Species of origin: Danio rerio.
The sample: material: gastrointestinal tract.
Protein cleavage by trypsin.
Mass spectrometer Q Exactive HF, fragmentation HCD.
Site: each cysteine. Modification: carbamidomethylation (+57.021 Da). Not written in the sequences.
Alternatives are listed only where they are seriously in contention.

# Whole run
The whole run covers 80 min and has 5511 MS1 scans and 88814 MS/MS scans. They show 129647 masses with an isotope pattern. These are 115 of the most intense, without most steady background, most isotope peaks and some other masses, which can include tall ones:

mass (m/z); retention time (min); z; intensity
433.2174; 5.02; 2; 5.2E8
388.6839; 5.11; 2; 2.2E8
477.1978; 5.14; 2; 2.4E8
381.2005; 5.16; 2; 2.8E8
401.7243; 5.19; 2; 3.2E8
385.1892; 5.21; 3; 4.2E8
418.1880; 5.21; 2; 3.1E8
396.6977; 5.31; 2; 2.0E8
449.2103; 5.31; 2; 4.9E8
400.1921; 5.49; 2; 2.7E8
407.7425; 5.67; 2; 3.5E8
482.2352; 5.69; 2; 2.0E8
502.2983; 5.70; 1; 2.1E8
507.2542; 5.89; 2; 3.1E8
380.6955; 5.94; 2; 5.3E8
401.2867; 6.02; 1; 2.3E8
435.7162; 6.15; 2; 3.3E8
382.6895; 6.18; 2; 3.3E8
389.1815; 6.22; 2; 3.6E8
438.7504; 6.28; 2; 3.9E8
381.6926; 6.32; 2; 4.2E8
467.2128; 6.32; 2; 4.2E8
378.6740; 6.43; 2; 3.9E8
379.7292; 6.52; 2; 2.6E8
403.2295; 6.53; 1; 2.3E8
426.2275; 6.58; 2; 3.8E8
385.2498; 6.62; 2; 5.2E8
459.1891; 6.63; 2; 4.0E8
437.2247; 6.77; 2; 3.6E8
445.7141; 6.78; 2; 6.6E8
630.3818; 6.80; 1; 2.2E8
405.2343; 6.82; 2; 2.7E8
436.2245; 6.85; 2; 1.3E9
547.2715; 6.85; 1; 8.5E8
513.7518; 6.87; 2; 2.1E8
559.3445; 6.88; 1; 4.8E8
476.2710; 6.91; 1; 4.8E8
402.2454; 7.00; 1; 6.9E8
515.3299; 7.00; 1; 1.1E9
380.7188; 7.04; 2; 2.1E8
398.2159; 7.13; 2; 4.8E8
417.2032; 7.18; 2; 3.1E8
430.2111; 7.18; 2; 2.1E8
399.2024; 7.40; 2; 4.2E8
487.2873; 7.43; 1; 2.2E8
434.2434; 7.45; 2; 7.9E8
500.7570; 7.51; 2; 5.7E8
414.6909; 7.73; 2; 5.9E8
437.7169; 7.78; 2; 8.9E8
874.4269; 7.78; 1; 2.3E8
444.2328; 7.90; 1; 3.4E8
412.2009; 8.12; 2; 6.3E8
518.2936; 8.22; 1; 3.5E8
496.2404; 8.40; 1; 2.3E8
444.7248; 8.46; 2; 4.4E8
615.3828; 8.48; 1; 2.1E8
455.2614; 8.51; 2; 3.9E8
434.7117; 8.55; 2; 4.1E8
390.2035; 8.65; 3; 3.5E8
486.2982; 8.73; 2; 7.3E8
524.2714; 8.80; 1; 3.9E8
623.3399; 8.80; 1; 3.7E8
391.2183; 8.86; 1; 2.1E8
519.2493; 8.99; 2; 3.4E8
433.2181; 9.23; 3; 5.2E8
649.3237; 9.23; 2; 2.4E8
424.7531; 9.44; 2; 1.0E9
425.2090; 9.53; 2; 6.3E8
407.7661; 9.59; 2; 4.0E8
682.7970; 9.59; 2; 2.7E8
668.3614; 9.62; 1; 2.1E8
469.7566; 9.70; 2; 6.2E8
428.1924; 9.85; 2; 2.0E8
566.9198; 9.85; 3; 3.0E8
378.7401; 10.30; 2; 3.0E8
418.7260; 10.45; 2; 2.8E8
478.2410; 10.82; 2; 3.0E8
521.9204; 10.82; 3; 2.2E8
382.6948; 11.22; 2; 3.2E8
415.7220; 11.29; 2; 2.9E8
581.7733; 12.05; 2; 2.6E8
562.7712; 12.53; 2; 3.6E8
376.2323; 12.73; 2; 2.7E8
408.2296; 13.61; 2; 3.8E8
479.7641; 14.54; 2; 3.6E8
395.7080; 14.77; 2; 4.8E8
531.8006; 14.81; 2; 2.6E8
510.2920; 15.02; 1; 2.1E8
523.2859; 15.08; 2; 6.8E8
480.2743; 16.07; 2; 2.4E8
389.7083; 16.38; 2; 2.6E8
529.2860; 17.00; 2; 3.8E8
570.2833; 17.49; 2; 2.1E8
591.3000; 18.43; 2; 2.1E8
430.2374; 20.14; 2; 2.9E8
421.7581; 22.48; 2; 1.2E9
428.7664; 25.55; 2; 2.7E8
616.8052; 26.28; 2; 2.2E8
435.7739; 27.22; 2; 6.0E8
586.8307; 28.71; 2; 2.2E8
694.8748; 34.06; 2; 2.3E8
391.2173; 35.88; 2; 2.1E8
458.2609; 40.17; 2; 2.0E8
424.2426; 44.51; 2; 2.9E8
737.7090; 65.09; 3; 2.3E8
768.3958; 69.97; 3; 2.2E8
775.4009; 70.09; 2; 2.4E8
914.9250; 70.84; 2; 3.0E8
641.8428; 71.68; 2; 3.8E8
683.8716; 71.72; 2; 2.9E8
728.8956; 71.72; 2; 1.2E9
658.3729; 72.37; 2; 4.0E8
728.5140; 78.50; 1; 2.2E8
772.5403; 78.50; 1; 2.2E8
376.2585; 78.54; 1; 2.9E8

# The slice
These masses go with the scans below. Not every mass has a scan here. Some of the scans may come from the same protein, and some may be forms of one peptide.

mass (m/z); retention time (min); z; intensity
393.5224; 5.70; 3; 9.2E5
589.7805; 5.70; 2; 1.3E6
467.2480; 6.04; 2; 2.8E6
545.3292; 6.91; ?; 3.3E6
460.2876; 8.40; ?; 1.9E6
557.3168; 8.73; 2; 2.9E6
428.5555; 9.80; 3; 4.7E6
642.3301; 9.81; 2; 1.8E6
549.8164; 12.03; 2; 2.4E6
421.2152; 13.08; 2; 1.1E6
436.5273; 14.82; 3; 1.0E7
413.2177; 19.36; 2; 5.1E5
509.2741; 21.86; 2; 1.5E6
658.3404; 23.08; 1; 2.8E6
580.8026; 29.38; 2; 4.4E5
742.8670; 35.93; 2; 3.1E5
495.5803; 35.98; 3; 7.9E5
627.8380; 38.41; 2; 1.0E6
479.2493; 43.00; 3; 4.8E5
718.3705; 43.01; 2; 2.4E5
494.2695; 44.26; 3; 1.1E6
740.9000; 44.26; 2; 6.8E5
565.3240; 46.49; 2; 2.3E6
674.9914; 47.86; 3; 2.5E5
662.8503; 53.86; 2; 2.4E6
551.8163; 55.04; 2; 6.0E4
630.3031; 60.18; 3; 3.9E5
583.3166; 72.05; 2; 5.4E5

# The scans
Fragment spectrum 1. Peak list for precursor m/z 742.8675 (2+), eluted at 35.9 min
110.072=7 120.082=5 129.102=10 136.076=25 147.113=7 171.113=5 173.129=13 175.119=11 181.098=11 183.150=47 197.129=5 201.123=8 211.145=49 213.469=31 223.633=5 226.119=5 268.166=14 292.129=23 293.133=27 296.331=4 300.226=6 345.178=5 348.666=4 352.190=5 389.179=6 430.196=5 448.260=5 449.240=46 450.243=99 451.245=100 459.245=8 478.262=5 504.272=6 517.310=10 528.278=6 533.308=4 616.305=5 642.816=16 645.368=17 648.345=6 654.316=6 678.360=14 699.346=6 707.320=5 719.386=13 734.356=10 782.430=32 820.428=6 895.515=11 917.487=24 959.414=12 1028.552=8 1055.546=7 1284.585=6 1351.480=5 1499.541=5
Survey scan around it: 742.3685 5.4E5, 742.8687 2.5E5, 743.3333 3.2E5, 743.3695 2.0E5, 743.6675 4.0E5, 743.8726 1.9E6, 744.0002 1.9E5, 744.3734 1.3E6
Match: SLNDCIHQSLAAR
Estimated confidence: confident, 99%
Other candidates: none
Peak identities: 782.430 -> y7; 645.368 -> y6; 642.816 -> y11²⁺; 173.129 -> a2; 175.119 -> y1; 895.515 -> y8; 734.356 -> precursor-NH3²⁺; 517.310 -> y5; 201.123 -> b2; 1055.546 -> y9; 110.072 -> imm. H; 528.278 -> y9²⁺; 699.346 -> y12²⁺; 448.260 -> y8²⁺; 430.196 -> b4

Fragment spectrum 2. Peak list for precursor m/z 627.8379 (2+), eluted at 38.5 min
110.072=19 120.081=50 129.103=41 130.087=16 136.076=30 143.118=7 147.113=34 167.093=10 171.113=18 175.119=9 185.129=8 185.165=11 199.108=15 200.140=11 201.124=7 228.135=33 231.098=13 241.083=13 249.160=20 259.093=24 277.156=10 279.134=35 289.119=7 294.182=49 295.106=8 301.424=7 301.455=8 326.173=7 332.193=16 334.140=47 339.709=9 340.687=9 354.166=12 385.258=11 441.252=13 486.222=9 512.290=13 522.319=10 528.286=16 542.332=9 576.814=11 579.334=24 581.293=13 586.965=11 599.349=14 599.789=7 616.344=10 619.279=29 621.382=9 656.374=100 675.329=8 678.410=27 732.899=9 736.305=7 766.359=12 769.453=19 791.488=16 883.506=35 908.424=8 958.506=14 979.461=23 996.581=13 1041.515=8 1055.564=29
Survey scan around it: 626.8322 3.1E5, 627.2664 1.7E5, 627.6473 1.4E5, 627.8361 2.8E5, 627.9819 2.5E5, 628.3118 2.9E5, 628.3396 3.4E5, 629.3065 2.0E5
Match: EEINIGGPIGQK
Estimated confidence: confident, 99%
Other candidates: none
Peak identities: 656.374 -> y7; 129.103 -> y1-H2O; 883.506 -> y9; 147.113 -> y1; 228.135 -> internal-IGG; 259.093 -> b2; 769.453 -> y8; 130.087 -> y1-NH3; 332.193 -> y3; 599.349 -> y6; 231.098 -> a2; 581.293 -> b5-H2O; 996.581 -> y10; 241.083 -> b2-H2O; 354.166 -> b3-H2O; 486.222 -> b4; 542.332 -> y5

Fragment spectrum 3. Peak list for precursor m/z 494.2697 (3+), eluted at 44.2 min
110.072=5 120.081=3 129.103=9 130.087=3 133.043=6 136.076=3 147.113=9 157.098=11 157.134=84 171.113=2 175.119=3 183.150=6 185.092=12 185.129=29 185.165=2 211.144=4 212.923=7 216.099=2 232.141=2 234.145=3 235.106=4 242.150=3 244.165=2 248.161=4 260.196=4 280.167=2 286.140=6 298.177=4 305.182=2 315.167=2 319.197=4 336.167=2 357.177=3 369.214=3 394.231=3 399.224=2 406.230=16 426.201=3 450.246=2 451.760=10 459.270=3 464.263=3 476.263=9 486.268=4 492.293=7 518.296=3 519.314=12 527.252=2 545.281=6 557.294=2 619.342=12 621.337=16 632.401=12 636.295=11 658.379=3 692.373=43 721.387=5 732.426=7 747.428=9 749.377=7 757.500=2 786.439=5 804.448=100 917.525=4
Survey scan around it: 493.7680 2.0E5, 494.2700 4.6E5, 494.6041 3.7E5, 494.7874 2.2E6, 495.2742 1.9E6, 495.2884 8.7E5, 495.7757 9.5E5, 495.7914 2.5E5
Match: RGYVCIITNVASK
Estimated confidence: probable, 90%
Other candidates: none
Peak identities: 619.342 -> y6; 636.295 -> b5; 476.263 -> b4; 129.103 -> y1-H2O; 147.113 -> y1; 732.426 -> y7; 749.377 -> b6; 133.043 -> imm. C(cam); 721.387 -> a6; 136.076 -> imm. Y; 518.296 -> y5; 130.087 -> y1-NH3; 234.145 -> y2; 305.182 -> y3

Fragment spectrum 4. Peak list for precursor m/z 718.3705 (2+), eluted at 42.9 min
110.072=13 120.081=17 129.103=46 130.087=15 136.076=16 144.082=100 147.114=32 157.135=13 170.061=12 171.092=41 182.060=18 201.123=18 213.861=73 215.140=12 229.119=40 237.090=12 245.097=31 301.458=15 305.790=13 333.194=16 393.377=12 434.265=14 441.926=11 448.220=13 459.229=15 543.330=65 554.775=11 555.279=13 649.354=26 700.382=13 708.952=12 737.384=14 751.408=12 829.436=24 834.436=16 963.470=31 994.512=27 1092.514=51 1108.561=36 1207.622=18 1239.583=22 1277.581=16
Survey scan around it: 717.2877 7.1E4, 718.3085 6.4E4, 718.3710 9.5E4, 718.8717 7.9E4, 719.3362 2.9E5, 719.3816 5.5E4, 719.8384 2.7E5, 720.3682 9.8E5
Match: IDVNGDAAHPLWK
Estimated confidence: confident, 99%
Other candidates: none
Peak identities: 543.330 -> y4; 129.103 -> y1-H2O; 229.119 -> b2; 1108.561 -> y10; 147.114 -> y1; 994.512 -> y9; 201.123 -> a2; 1207.622 -> y11; 333.194 -> y2; 130.087 -> y1-NH3; 110.072 -> imm. H; 555.279 -> y10²⁺ 13C; 554.775 -> y10²⁺

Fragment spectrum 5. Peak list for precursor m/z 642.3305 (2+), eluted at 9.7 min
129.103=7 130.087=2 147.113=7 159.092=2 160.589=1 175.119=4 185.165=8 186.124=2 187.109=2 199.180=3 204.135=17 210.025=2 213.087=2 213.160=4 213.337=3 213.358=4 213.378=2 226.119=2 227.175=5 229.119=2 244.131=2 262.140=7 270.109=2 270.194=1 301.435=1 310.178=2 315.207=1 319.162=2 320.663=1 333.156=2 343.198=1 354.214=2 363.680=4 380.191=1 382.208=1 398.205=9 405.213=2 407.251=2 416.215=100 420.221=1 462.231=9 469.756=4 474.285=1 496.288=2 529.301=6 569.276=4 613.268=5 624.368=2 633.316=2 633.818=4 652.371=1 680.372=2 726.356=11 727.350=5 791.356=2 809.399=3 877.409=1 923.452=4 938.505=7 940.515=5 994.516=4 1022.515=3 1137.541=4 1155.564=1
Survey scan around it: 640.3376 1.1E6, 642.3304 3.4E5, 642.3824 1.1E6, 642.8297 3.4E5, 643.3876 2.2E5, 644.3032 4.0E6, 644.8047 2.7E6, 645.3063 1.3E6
Match: RIHCLENVDK
Estimated confidence: confident, 99%
Other candidates: none
Peak identities: 462.231 -> b7²⁺; 147.113 -> y1; 129.103 -> y1-H2O; 262.140 -> y2; 1137.541 -> b9; 569.276 -> b9²⁺; 923.452 -> b7; 633.818 -> precursor-NH3²⁺; 1022.515 -> b8; 809.399 -> b6; 130.087 -> y1-NH3; 633.316 -> precursor-H2O²⁺; 680.372 -> b5; 244.131 -> y2-H2O; 405.213 -> b6²⁺; 407.251 -> b3; 270.194 -> b2; 652.371 -> a5; 343.198 -> y3-H2O; 877.409 -> y7

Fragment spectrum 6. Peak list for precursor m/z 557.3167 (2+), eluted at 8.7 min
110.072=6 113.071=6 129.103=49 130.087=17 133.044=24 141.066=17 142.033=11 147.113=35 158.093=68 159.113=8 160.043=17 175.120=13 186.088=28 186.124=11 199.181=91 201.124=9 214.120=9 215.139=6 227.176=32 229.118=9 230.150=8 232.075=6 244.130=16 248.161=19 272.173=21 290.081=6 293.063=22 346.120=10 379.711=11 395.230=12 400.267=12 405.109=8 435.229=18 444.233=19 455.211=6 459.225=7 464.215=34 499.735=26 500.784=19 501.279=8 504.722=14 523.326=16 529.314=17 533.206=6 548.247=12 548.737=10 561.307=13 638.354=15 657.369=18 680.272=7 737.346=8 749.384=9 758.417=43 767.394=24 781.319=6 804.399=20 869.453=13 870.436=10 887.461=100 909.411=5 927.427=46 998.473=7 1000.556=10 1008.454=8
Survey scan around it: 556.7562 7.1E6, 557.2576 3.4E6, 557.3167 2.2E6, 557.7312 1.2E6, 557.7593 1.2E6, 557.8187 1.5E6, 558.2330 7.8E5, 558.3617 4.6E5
Match: LIETQEKPR
Estimated confidence: confident, 99%
Other candidates: none
Peak identities: 887.461 -> y7; 199.181 -> a2; 158.093 -> y1-NH3; 758.417 -> y6; 227.176 -> b2; 272.173 -> y2; 444.233 -> y7²⁺; 657.369 -> y5; 435.229 -> y7-H2O²⁺; 529.314 -> y4; 175.120 -> y1; 869.453 -> y7-H2O; 400.267 -> y3; 379.711 -> y6²⁺; 870.436 -> y7-NH3
Likely interfering peptide: NACEDKFTK/2 at m/z 556.76, with 147.113 -> y1; 186.088 -> b2; 248.161 -> y2; 346.120 -> b3; 395.230 -> y3; 523.326 -> y4; 638.354 -> y5; 767.394 -> y6; 927.427 -> y7

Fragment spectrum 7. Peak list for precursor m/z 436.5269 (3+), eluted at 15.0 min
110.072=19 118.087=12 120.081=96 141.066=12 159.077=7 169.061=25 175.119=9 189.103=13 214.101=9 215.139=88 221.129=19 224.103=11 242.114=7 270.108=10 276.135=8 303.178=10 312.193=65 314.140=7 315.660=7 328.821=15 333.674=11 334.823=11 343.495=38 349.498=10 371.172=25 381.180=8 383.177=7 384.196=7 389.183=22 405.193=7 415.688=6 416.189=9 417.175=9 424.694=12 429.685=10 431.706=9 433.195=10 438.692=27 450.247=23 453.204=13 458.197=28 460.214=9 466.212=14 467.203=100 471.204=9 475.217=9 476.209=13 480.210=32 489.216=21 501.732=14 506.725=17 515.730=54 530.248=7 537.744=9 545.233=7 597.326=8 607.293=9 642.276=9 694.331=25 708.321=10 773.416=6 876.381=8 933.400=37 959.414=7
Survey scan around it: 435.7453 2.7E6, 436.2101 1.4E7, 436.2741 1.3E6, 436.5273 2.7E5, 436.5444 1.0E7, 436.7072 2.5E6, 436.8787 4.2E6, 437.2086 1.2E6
Match: no reliable match

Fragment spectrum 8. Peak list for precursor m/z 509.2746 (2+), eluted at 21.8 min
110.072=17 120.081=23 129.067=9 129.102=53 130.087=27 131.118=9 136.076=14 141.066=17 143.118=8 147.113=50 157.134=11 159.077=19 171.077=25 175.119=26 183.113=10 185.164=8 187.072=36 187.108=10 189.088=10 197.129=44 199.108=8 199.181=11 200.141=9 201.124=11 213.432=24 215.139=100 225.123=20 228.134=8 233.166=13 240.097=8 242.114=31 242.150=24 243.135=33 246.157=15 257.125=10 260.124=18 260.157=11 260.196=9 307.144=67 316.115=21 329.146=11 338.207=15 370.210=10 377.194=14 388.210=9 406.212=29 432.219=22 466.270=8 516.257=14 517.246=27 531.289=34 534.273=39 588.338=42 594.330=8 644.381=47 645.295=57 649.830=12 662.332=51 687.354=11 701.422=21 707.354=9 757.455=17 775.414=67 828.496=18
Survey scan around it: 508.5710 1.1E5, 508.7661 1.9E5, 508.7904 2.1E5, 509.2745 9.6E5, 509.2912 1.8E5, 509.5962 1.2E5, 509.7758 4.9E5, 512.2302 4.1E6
Match: ELLQQVCK
Estimated confidence: confident, 99%
Other candidates: none
Peak identities: 215.139 -> a2; 307.144 -> y2; 775.414 -> y6; 129.102 -> y1-H2O; 662.332 -> y5; 147.113 -> y1; 534.273 -> y4; 243.135 -> b2; 406.212 -> y3; 517.246 -> y4-NH3; 130.087 -> y1-NH3; 242.150 -> internal-LQ; 225.123 -> b2-H2O; 338.207 -> b3-H2O; 516.257 -> y4-H2O; 370.210 -> internal-LQQ; 257.125 -> internal-QQ; 200.141 -> internal-QV-CO; 388.210 -> y6²⁺; 466.270 -> b4-H2O; 228.134 -> internal-QV; 594.330 -> b5-H2O

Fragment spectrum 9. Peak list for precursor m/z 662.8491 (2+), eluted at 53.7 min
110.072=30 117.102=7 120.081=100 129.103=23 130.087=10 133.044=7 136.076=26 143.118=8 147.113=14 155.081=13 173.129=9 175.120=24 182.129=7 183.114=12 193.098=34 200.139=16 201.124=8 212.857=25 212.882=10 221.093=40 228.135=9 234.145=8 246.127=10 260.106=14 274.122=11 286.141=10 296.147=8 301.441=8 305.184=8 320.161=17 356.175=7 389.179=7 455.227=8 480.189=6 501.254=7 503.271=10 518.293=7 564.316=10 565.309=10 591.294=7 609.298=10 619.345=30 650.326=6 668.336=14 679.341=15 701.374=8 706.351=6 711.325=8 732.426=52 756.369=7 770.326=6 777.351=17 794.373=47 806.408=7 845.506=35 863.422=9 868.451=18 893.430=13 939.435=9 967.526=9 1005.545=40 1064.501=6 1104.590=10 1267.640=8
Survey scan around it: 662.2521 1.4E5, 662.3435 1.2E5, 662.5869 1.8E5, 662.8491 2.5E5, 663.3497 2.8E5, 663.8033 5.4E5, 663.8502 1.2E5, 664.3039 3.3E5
Relative to scan 3, the neutral mass is about 156.10 Da lighter. The peaks in common include that scan's y1, y2, y3, y5, y6 and y7. Moved by the same mass: scan 3's b4 to 320.161 (b3 here), b5 to 480.189 (b4 here).
Match: GYVCIITNVASK
Estimated confidence: confident, 99%
Other candidates: none
Peak identities: 732.426 -> y7; 221.093 -> b2; 1005.545 -> y9; 845.506 -> y8; 193.098 -> a2; 619.345 -> y6; 136.076 -> imm. Y; 129.103 -> y1-H2O; 320.161 -> b3; 147.113 -> y1; 130.087 -> y1-NH3; 1104.590 -> y10; 503.271 -> y9²⁺; 234.145 -> y2; 305.184 -> y3; 133.044 -> imm. C(cam); 518.293 -> y5; 480.189 -> b4; 706.351 -> b6

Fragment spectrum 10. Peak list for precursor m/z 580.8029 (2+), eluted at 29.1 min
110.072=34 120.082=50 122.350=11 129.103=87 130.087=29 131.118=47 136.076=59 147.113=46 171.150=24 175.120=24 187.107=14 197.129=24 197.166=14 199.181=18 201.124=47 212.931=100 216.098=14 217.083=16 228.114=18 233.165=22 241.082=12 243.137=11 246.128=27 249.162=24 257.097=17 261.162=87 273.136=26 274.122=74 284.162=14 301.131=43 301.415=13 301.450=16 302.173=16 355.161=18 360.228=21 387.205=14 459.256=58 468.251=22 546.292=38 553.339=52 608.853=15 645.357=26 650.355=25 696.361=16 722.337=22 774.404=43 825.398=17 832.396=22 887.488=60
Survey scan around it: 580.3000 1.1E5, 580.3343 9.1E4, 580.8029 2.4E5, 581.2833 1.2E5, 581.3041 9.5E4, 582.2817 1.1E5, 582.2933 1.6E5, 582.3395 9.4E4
Match: LCIEVSPQSK
Estimated confidence: confident, 99%
Other candidates: none
Peak identities: 129.103 -> y1-H2O; 274.122 -> b2; 887.488 -> y8; 459.256 -> y4; 147.113 -> y1; 774.404 -> y7; 546.292 -> y5; 130.087 -> y1-NH3; 246.128 -> a2; 645.357 -> y6; 284.162 -> internal-VSP; 387.205 -> b3

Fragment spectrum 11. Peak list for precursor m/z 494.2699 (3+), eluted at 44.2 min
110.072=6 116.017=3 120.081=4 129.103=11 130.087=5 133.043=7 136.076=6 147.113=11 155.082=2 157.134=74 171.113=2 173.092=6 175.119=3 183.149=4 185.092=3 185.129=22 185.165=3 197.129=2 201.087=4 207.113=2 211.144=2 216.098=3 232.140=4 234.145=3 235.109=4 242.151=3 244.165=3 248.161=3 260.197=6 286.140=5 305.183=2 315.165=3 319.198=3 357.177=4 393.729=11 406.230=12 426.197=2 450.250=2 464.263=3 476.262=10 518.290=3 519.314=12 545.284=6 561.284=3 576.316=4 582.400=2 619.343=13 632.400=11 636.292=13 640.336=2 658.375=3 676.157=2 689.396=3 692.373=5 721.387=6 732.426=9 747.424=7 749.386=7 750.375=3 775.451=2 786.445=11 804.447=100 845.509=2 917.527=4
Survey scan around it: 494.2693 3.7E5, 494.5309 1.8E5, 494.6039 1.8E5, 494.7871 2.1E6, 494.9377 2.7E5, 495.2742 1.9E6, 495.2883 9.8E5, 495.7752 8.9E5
Same precursor as scan 3 and at about the same time. The peaks in common include that scan's b4, b5, y1, y2, y3, y5, y6 and y7.
Match: RGYVCIITNVASK
Estimated confidence: confident, 99%
Other candidates: none
Peak identities: 619.343 -> y6; 636.292 -> b5; 129.103 -> y1-H2O; 147.113 -> y1; 476.262 -> b4; 732.426 -> y7; 133.043 -> imm. C(cam); 136.076 -> imm. Y; 130.087 -> y1-NH3; 234.145 -> y2; 518.290 -> y5; 305.183 -> y3; 845.509 -> y8

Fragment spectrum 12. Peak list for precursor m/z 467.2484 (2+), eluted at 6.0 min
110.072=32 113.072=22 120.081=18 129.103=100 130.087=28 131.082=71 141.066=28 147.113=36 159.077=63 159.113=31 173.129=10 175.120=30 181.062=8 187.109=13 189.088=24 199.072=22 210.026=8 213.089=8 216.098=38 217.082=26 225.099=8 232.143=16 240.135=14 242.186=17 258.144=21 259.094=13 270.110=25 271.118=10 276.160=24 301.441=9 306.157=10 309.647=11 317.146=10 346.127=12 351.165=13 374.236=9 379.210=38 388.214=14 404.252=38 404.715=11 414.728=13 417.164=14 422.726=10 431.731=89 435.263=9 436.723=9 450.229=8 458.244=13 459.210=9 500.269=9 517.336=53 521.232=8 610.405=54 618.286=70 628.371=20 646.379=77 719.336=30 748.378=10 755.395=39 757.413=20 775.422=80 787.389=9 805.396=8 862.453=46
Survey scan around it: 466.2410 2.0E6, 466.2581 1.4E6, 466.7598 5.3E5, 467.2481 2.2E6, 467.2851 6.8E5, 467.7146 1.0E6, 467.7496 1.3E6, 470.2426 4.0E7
Match: ASEEIKEK
Estimated confidence: confident, 99%
Other candidates: none
Peak identities: 129.103 -> y1-H2O; 431.731 -> y7²⁺; 775.422 -> y6; 646.379 -> y5; 131.082 -> a2; 159.077 -> b2; 517.336 -> y4; 862.453 -> y7; 404.252 -> y3; 379.210 -> y6-H2O²⁺; 147.113 -> y1; 130.087 -> y1-NH3; 141.066 -> b2-H2O; 217.082 -> internal-SE; 270.110 -> b3-H2O; 189.088 -> internal-SE-CO; 199.072 -> internal-SE-H2O; 258.144 -> y2-H2O; 757.413 -> y6-H2O; 628.371 -> y5-H2O; 242.186 -> internal-IK; 388.214 -> y6²⁺; 417.164 -> b4; 458.244 -> precursor-H2O²⁺; 259.094 -> internal-EE; 346.127 -> internal-SEE; 422.726 -> y7-H2O²⁺; 500.269 -> internal-EEIK; 787.389 -> b7; 459.210 -> internal-SEEI

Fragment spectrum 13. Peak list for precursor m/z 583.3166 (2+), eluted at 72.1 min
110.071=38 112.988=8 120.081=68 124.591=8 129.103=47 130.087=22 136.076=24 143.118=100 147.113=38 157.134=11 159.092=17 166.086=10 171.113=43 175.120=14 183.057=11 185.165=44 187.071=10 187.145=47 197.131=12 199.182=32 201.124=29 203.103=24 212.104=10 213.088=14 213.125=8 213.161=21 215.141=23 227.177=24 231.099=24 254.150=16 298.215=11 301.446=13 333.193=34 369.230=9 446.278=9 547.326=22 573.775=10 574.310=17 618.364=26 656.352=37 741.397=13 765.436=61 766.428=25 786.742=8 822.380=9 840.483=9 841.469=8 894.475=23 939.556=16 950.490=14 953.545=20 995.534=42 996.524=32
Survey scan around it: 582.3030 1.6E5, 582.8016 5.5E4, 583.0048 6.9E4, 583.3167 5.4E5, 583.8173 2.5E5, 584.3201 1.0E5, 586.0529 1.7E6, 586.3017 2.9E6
Match: GLTEFATLWK
Estimated confidence: confident, 99%
Other candidates: none
Peak identities: 143.118 -> a2; 120.081 -> imm. F; 765.436 -> y6; 129.103 -> y1-H2O; 187.145 -> internal-LT-CO; 171.113 -> b2; 147.113 -> y1; 333.193 -> y2; 618.364 -> y5; 203.103 -> internal-TE-CO; 231.099 -> internal-TE; 215.141 -> internal-LT; 894.475 -> y7; 547.326 -> y4; 130.087 -> y1-NH3; 159.092 -> imm. W; 574.310 -> precursor-H2O²⁺; 254.150 -> b3-H2O; 213.088 -> internal-TE-H2O; 197.131 -> internal-LT-H2O; 446.278 -> y3

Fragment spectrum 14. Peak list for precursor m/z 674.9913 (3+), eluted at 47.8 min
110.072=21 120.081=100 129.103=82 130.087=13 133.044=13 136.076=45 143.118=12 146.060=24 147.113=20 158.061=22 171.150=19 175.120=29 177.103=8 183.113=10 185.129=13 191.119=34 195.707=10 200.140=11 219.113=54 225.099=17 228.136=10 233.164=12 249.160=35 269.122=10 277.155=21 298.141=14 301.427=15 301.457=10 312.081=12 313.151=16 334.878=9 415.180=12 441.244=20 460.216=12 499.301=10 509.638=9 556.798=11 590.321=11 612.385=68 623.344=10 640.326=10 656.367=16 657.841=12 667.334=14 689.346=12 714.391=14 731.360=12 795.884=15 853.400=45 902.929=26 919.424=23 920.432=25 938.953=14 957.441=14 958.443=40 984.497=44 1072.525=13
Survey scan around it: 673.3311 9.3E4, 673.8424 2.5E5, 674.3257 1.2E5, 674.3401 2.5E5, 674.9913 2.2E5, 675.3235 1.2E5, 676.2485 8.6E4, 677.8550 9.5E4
Match: FAVDEEGYKPCDPQVIR
Estimated confidence: confident, 99%
Other candidates: none
Peak identities: 120.081 -> imm. F; 612.385 -> y5; 219.113 -> b2; 136.076 -> imm. Y; 853.400 -> y14²⁺; 984.497 -> y8; 191.119 -> a2; 175.120 -> y1; 902.929 -> y15²⁺; 795.884 -> y13²⁺; 133.044 -> imm. C(cam); 657.841 -> y11-H2O²⁺; 415.180 -> internal-AVDE; 731.360 -> y12²⁺; 556.798 -> y9²⁺; 200.140 -> internal-QV-CO; 228.136 -> internal-QV

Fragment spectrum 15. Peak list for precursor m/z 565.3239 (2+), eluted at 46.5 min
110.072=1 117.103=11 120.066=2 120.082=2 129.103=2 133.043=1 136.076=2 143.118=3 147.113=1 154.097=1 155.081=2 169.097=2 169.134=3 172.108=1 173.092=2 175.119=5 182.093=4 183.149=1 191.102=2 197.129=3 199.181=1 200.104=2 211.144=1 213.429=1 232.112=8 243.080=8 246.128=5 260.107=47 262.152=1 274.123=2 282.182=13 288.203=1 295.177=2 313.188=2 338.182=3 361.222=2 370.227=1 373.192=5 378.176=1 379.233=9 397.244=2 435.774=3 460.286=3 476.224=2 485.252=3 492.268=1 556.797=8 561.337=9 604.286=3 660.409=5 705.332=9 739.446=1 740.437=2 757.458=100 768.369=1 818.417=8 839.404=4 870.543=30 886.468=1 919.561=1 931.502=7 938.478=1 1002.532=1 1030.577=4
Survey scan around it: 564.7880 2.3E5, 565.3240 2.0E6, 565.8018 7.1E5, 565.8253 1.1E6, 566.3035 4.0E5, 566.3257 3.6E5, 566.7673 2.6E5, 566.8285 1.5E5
Match: VCLPVTVVSR
Estimated confidence: confident, 99%
Other candidates: none
Peak identities: 757.458 -> y7; 260.107 -> b2; 870.543 -> y8; 561.337 -> y5; 379.233 -> y7²⁺; 232.112 -> a2; 175.119 -> y1; 246.128 -> internal-CL-CO; 373.192 -> b3; 660.409 -> y6; 1030.577 -> y9; 169.134 -> internal-PV-CO; 435.774 -> y8²⁺; 197.129 -> internal-PV; 460.286 -> y4; 274.123 -> internal-CL; 740.437 -> y7-NH3; 361.222 -> y3; 397.244 -> internal-PVTV; 211.144 -> internal-LP; 739.446 -> y7-H2O; 183.149 -> internal-LP-CO; 133.043 -> imm. C(cam); 262.152 -> y2; 370.227 -> y7-H2O²⁺
Likely interfering peptide: QAILTQWDR/2 at m/z 565.80, with 200.104 -> b2; 313.188 -> b3; 476.224 -> y3; 604.286 -> y4; 705.332 -> y5; 818.417 -> y6; 931.502 -> y7; 1002.532 -> y8

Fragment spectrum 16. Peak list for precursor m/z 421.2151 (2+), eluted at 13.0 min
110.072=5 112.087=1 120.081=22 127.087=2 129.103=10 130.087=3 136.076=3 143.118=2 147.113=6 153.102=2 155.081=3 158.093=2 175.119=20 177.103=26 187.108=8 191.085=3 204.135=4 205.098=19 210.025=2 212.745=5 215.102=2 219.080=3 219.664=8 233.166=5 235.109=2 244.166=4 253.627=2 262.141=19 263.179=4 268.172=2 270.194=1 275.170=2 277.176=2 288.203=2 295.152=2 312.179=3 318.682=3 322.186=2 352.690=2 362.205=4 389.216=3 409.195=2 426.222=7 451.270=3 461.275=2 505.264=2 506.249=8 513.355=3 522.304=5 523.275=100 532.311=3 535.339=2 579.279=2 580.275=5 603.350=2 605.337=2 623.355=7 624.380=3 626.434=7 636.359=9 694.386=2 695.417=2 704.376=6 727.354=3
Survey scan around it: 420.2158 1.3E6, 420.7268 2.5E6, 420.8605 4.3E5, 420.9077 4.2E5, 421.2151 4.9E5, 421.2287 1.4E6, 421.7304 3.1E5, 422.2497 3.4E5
Match: M[+15.9949]ATAYLR
Estimated confidence: probable, 90%
Other candidates: none
Peak identities: 175.119 -> y1; 623.355 -> y5; 522.304 -> y4; 191.085 -> a2; 136.076 -> imm. Y; 312.179 -> y5²⁺; 389.216 -> precursor-CH4SO²⁺; 219.080 -> b2; 155.081 -> b2-CH4SO; 451.270 -> y3; 694.386 -> y6; 605.337 -> y5-H2O; 158.093 -> y1-NH3; 288.203 -> y2; 270.194 -> y2-H2O; 112.087 -> imm. R-NH3

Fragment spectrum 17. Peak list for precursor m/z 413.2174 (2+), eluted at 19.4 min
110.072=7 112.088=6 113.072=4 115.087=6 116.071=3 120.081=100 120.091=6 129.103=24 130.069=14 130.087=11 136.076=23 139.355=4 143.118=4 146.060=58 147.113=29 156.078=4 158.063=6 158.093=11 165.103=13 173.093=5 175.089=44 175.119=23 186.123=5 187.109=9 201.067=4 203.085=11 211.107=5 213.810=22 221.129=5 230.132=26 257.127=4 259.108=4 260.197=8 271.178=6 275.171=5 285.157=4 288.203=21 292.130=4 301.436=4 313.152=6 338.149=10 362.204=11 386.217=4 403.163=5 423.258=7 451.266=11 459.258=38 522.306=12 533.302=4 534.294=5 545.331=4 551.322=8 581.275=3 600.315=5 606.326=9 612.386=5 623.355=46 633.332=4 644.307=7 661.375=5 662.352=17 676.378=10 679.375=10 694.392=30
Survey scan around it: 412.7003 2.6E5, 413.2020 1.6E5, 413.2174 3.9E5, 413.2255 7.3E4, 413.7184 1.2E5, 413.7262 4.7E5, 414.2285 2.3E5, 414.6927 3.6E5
Against scan 16, this peptide measures about 16.00 Da lighter. Shared peaks include that scan's y1, y2, y3, y4, y5 and y6. Moved by the same mass: scan 16's b2 to 203.085.
Match: MATAYLR
Estimated confidence: confident, 99%
Other candidates: none
Peak identities: 623.355 -> y5; 175.089 -> a2; 694.392 -> y6; 136.076 -> imm. Y; 175.119 -> y1; 288.203 -> y2; 522.306 -> y4; 158.093 -> y1-NH3; 203.085 -> b2; 451.266 -> y3; 676.378 -> y6-H2O; 606.326 -> y5-NH3; 271.178 -> y2-NH3; 112.088 -> imm. R-NH3

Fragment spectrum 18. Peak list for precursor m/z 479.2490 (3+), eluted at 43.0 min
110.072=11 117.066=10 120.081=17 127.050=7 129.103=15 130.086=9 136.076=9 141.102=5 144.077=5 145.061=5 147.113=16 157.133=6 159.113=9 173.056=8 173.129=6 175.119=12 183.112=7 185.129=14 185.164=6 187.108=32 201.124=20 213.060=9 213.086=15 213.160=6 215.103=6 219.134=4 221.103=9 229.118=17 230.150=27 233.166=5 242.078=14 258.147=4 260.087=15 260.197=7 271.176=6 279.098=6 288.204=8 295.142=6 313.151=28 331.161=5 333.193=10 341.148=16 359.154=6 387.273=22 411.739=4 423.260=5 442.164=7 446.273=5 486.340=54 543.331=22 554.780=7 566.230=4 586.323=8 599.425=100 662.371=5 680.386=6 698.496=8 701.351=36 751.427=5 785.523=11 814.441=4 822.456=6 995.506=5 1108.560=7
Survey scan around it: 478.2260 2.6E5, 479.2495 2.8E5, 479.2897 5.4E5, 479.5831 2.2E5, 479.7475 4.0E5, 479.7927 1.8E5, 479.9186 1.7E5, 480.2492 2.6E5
Same neutral mass as scan 4, at another charge and at about the same time. Recurring here: that scan's b2, y1, y2, y4, y10 and y10²⁺.
Match: IDVNGDAAHPLWK
Estimated confidence: confident, 99%
Other candidates: none
Peak identities: 543.331 -> y4; 201.124 -> a2; 229.118 -> b2; 147.113 -> y1; 129.103 -> y1-H2O; 110.072 -> imm. H; 333.193 -> y2; 130.086 -> y1-NH3; 1108.560 -> y10; 554.780 -> y10²⁺; 680.386 -> y5; 822.456 -> y7; 751.427 -> y6; 446.273 -> y3; 411.739 -> y7²⁺

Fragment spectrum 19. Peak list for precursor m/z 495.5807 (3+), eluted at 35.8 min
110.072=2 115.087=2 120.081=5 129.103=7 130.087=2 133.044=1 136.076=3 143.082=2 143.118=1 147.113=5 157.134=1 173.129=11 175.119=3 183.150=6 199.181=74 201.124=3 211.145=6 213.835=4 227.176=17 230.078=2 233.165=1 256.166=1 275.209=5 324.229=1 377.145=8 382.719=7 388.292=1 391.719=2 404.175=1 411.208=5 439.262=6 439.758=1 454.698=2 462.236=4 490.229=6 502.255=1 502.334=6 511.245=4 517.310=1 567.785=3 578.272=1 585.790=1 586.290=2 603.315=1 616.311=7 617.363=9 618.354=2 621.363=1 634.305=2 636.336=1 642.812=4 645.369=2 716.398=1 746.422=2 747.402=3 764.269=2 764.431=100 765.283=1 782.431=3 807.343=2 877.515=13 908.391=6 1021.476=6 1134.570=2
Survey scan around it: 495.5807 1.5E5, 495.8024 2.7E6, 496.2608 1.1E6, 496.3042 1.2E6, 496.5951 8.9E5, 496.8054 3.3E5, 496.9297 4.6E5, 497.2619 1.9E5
The same neutral mass as scan 1, in a different charge state and at about the same time. The peaks in common include scan 1's b2, y1, y5, y6, y7 and y11²⁺.
Match: SLNDCIHQSLAAR
Estimated confidence: likely, 70%
Other candidates: none
Peak identities: 173.129 -> a2; 642.812 -> y11²⁺; 175.119 -> y1; 201.124 -> b2; 782.431 -> y7; 391.719 -> y7²⁺; 645.369 -> y6; 110.072 -> imm. H; 634.305 -> y11-NH3²⁺; 586.290 -> y10²⁺ 13C; 256.166 -> internal-LAA; 133.044 -> imm. C(cam); 585.790 -> y10²⁺; 517.310 -> y5

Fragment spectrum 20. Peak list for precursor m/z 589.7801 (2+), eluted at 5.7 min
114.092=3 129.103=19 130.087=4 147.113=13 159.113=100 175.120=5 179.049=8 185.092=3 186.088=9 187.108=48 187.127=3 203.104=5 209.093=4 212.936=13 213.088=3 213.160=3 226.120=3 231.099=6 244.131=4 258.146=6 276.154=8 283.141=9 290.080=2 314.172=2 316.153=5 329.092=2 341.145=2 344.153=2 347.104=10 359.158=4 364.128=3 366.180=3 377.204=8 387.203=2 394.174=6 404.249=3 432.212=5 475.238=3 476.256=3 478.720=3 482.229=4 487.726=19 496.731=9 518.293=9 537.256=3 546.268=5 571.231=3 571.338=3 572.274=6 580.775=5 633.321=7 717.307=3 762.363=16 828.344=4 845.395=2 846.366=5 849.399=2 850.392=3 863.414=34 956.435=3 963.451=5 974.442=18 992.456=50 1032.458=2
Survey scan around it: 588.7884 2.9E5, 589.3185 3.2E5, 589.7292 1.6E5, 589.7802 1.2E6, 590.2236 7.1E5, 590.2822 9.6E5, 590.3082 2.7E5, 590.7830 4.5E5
Match: SVETEDNKEK
Estimated confidence: confident, 99%
Other candidates: none
Peak identities: 159.113 -> a2; 992.456 -> y8; 187.108 -> b2; 863.414 -> y7; 129.103 -> y1-H2O; 487.726 -> y8-H2O²⁺; 974.442 -> y8-H2O; 762.363 -> y6; 147.113 -> y1; 518.293 -> y4; 496.731 -> y8²⁺; 276.154 -> y2; 633.321 -> y5; 231.099 -> internal-ET; 258.146 -> y2-H2O; 316.153 -> b3; 432.212 -> y7²⁺; 546.268 -> y9²⁺; 580.775 -> precursor-H2O²⁺; 203.104 -> internal-ET-CO; 130.087 -> y1-NH3; 404.249 -> y3; 213.088 -> internal-ET-H2O; 537.256 -> y9-H2O²⁺; 1032.458 -> b9; 845.395 -> y7-H2O

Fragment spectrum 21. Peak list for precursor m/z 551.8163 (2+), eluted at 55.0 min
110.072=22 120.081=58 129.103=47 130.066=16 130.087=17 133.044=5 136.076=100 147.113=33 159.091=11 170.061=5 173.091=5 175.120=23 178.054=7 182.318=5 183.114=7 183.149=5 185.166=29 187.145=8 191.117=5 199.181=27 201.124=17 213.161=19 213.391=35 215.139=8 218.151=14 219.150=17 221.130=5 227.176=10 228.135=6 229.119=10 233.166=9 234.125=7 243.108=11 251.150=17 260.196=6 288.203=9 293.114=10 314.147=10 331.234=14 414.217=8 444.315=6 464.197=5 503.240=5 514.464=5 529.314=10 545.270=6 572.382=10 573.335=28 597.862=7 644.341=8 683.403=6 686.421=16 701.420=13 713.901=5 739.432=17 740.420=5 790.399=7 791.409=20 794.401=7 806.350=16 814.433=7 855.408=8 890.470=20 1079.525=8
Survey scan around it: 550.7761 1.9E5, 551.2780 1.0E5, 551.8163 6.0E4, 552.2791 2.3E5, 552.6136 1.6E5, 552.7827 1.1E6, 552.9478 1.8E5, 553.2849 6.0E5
Match: VIVFDGIPSR
Estimated confidence: probable, 85%
Other candidates: none
Peak identities: 120.081 -> imm. F; 185.166 -> a2; 175.120 -> y1; 890.470 -> y8; 791.409 -> y7; 213.161 -> b2; 529.314 -> y5; 644.341 -> y6
Likely interfering peptide: IHYYDNYINQALK/3 at m/z 552.28, with 147.113 -> y1; 251.150 -> b2; 260.196 -> y2; 331.234 -> y3; 414.217 -> b3; 573.335 -> y5; 686.421 -> y6; 806.350 -> b6

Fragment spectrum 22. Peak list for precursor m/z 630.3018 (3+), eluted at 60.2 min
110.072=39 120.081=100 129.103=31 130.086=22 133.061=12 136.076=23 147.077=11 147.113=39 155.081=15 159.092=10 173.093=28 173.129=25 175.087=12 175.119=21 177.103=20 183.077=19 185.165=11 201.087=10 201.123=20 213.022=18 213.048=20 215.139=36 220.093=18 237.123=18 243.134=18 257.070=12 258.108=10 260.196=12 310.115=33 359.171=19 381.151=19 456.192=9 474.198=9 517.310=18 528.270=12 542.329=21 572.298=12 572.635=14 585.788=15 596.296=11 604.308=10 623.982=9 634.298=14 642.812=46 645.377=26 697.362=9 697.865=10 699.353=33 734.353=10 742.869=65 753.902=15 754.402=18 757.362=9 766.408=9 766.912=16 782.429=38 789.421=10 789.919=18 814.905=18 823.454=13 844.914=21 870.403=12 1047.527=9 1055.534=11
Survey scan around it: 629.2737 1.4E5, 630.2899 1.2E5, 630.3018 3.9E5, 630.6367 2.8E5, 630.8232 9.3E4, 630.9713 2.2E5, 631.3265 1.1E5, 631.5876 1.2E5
Compared with scan 1, the neutral mass is about 404.16 Da heavier. The peaks in common include scan 1's y1, y5, y7, y9, y9²⁺, y11²⁺ and y12²⁺.
Match: EAGFSLNDCIHQSLAAR
Estimated confidence: confident, 99%
Other candidates: none
Peak identities: 120.081 -> imm. F; 742.869 -> y13²⁺; 642.812 -> y11²⁺; 110.072 -> imm. H; 782.429 -> y7; 699.353 -> y12²⁺; 173.093 -> a2; 173.129 -> internal-SL-CO; 844.914 -> y15²⁺; 175.119 -> y1; 201.123 -> internal-SL; 183.077 -> b2-H2O; 517.310 -> y5; 585.788 -> y10²⁺; 634.298 -> y11-NH3²⁺; 528.270 -> y9²⁺; 1055.534 -> y9; 201.087 -> b2; 258.108 -> b3; 734.353 -> y13-NH3²⁺; 474.198 -> b5-H2O

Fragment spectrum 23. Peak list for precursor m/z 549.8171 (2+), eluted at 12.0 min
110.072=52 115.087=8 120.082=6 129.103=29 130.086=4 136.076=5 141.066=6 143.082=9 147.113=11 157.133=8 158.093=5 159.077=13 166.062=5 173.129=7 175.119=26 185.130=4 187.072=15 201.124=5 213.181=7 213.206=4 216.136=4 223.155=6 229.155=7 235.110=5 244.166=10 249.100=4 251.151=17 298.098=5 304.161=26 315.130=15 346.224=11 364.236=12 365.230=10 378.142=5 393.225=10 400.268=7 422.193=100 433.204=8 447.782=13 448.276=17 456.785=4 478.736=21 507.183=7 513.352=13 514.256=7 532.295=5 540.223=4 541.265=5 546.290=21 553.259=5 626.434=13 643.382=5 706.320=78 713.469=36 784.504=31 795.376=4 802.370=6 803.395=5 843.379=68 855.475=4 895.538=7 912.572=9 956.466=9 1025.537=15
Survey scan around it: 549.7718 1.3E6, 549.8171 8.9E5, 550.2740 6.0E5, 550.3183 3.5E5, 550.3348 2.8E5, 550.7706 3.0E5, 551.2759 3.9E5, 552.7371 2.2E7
Match: GEQASILRPK
Estimated confidence: confident, 99%
Other candidates: none
Peak identities: 713.469 -> y6; 784.504 -> y7; 129.103 -> y1-H2O; 448.276 -> y8-NH3²⁺; 187.072 -> b2; 315.130 -> b3; 447.782 -> y8-H2O²⁺; 159.077 -> a2; 513.352 -> y4; 626.434 -> y5; 147.113 -> y1; 244.166 -> y2; 912.572 -> y8; 400.268 -> y3; 895.538 -> y8-NH3; 855.475 -> b8; 456.785 -> y8²⁺; 130.086 -> y1-NH3

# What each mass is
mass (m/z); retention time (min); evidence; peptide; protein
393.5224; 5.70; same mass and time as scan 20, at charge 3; SVETEDNKEK; sptbn1
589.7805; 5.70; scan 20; SVETEDNKEK; sptbn1
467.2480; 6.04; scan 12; ASEEIKEK; sptbn1
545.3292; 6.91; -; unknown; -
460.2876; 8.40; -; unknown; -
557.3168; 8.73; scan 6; LIETQEKPR; sptbn1
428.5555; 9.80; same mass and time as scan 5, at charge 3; RIHCLENVDK; sptbn1
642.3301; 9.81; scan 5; RIHCLENVDK; sptbn1
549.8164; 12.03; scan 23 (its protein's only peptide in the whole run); GEQASILRPK; ttc27 (rests on one peptide)
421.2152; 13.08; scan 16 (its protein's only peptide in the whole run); M[+15.9949]ATAYLR; bco1 (rests on one peptide)
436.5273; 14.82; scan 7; unknown; -
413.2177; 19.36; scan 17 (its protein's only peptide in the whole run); MATAYLR; bco1 (rests on one peptide)
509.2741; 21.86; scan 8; ELLQQVCK; acss2
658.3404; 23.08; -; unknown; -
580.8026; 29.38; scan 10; LCIEVSPQSK; abce1
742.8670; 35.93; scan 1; SLNDCIHQSLAAR; capn2a
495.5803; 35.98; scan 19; SLNDCIHQSLAAR (uncertain); capn2a, if the peptide is right
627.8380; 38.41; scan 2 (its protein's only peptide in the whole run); EEINIGGPIGQK; pafah1b1a (rests on one peptide)
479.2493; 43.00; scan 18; IDVNGDAAHPLWK; gpx4b
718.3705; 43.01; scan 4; IDVNGDAAHPLWK; gpx4b
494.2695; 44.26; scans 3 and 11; RGYVCIITNVASK; gpx4b
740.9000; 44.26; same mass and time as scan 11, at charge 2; RGYVCIITNVASK; gpx4b
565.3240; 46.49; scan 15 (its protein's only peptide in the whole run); VCLPVTVVSR; dsg2l (rests on one peptide)
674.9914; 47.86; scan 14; FAVDEEGYKPCDPQVIR; sptbn1
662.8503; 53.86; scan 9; GYVCIITNVASK; gpx4b
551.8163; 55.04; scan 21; VIVFDGIPSR; abce1
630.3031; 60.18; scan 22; EAGFSLNDCIHQSLAAR; capn2a
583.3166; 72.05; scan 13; GLTEFATLWK; capn2a

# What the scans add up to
- Scans 1, 13 and 22: 3 peptides of calpain-2 (capn2a, Q5BLH5). These scans cover residues 591-600 and 631-647 of its 698 residues. Scan 19 may belong here too.
- Scans 3, 4, 9, 11 and 18: 3 peptides of Glutathione peroxidase (gpx4b, A0A8M1N743). These scans cover residues 54-66 and 127-139 of its 191 residues.
- Scans 5, 6, 12, 14 and 20: 5 peptides of Spectrin beta chain (sptbn1, A0AB13A3L2). These scans cover residues 30-39, 84-93, 515-531, 1853-1861 and 1904-1911 of its 2272 residues.
- Scans 10 and 21: 2 peptides of ATP-binding cassette sub-family E member 1 isoform X1 (abce1, A0AC58IJC2). These scans cover residues 37-46 and 532-541 of its 599 residues.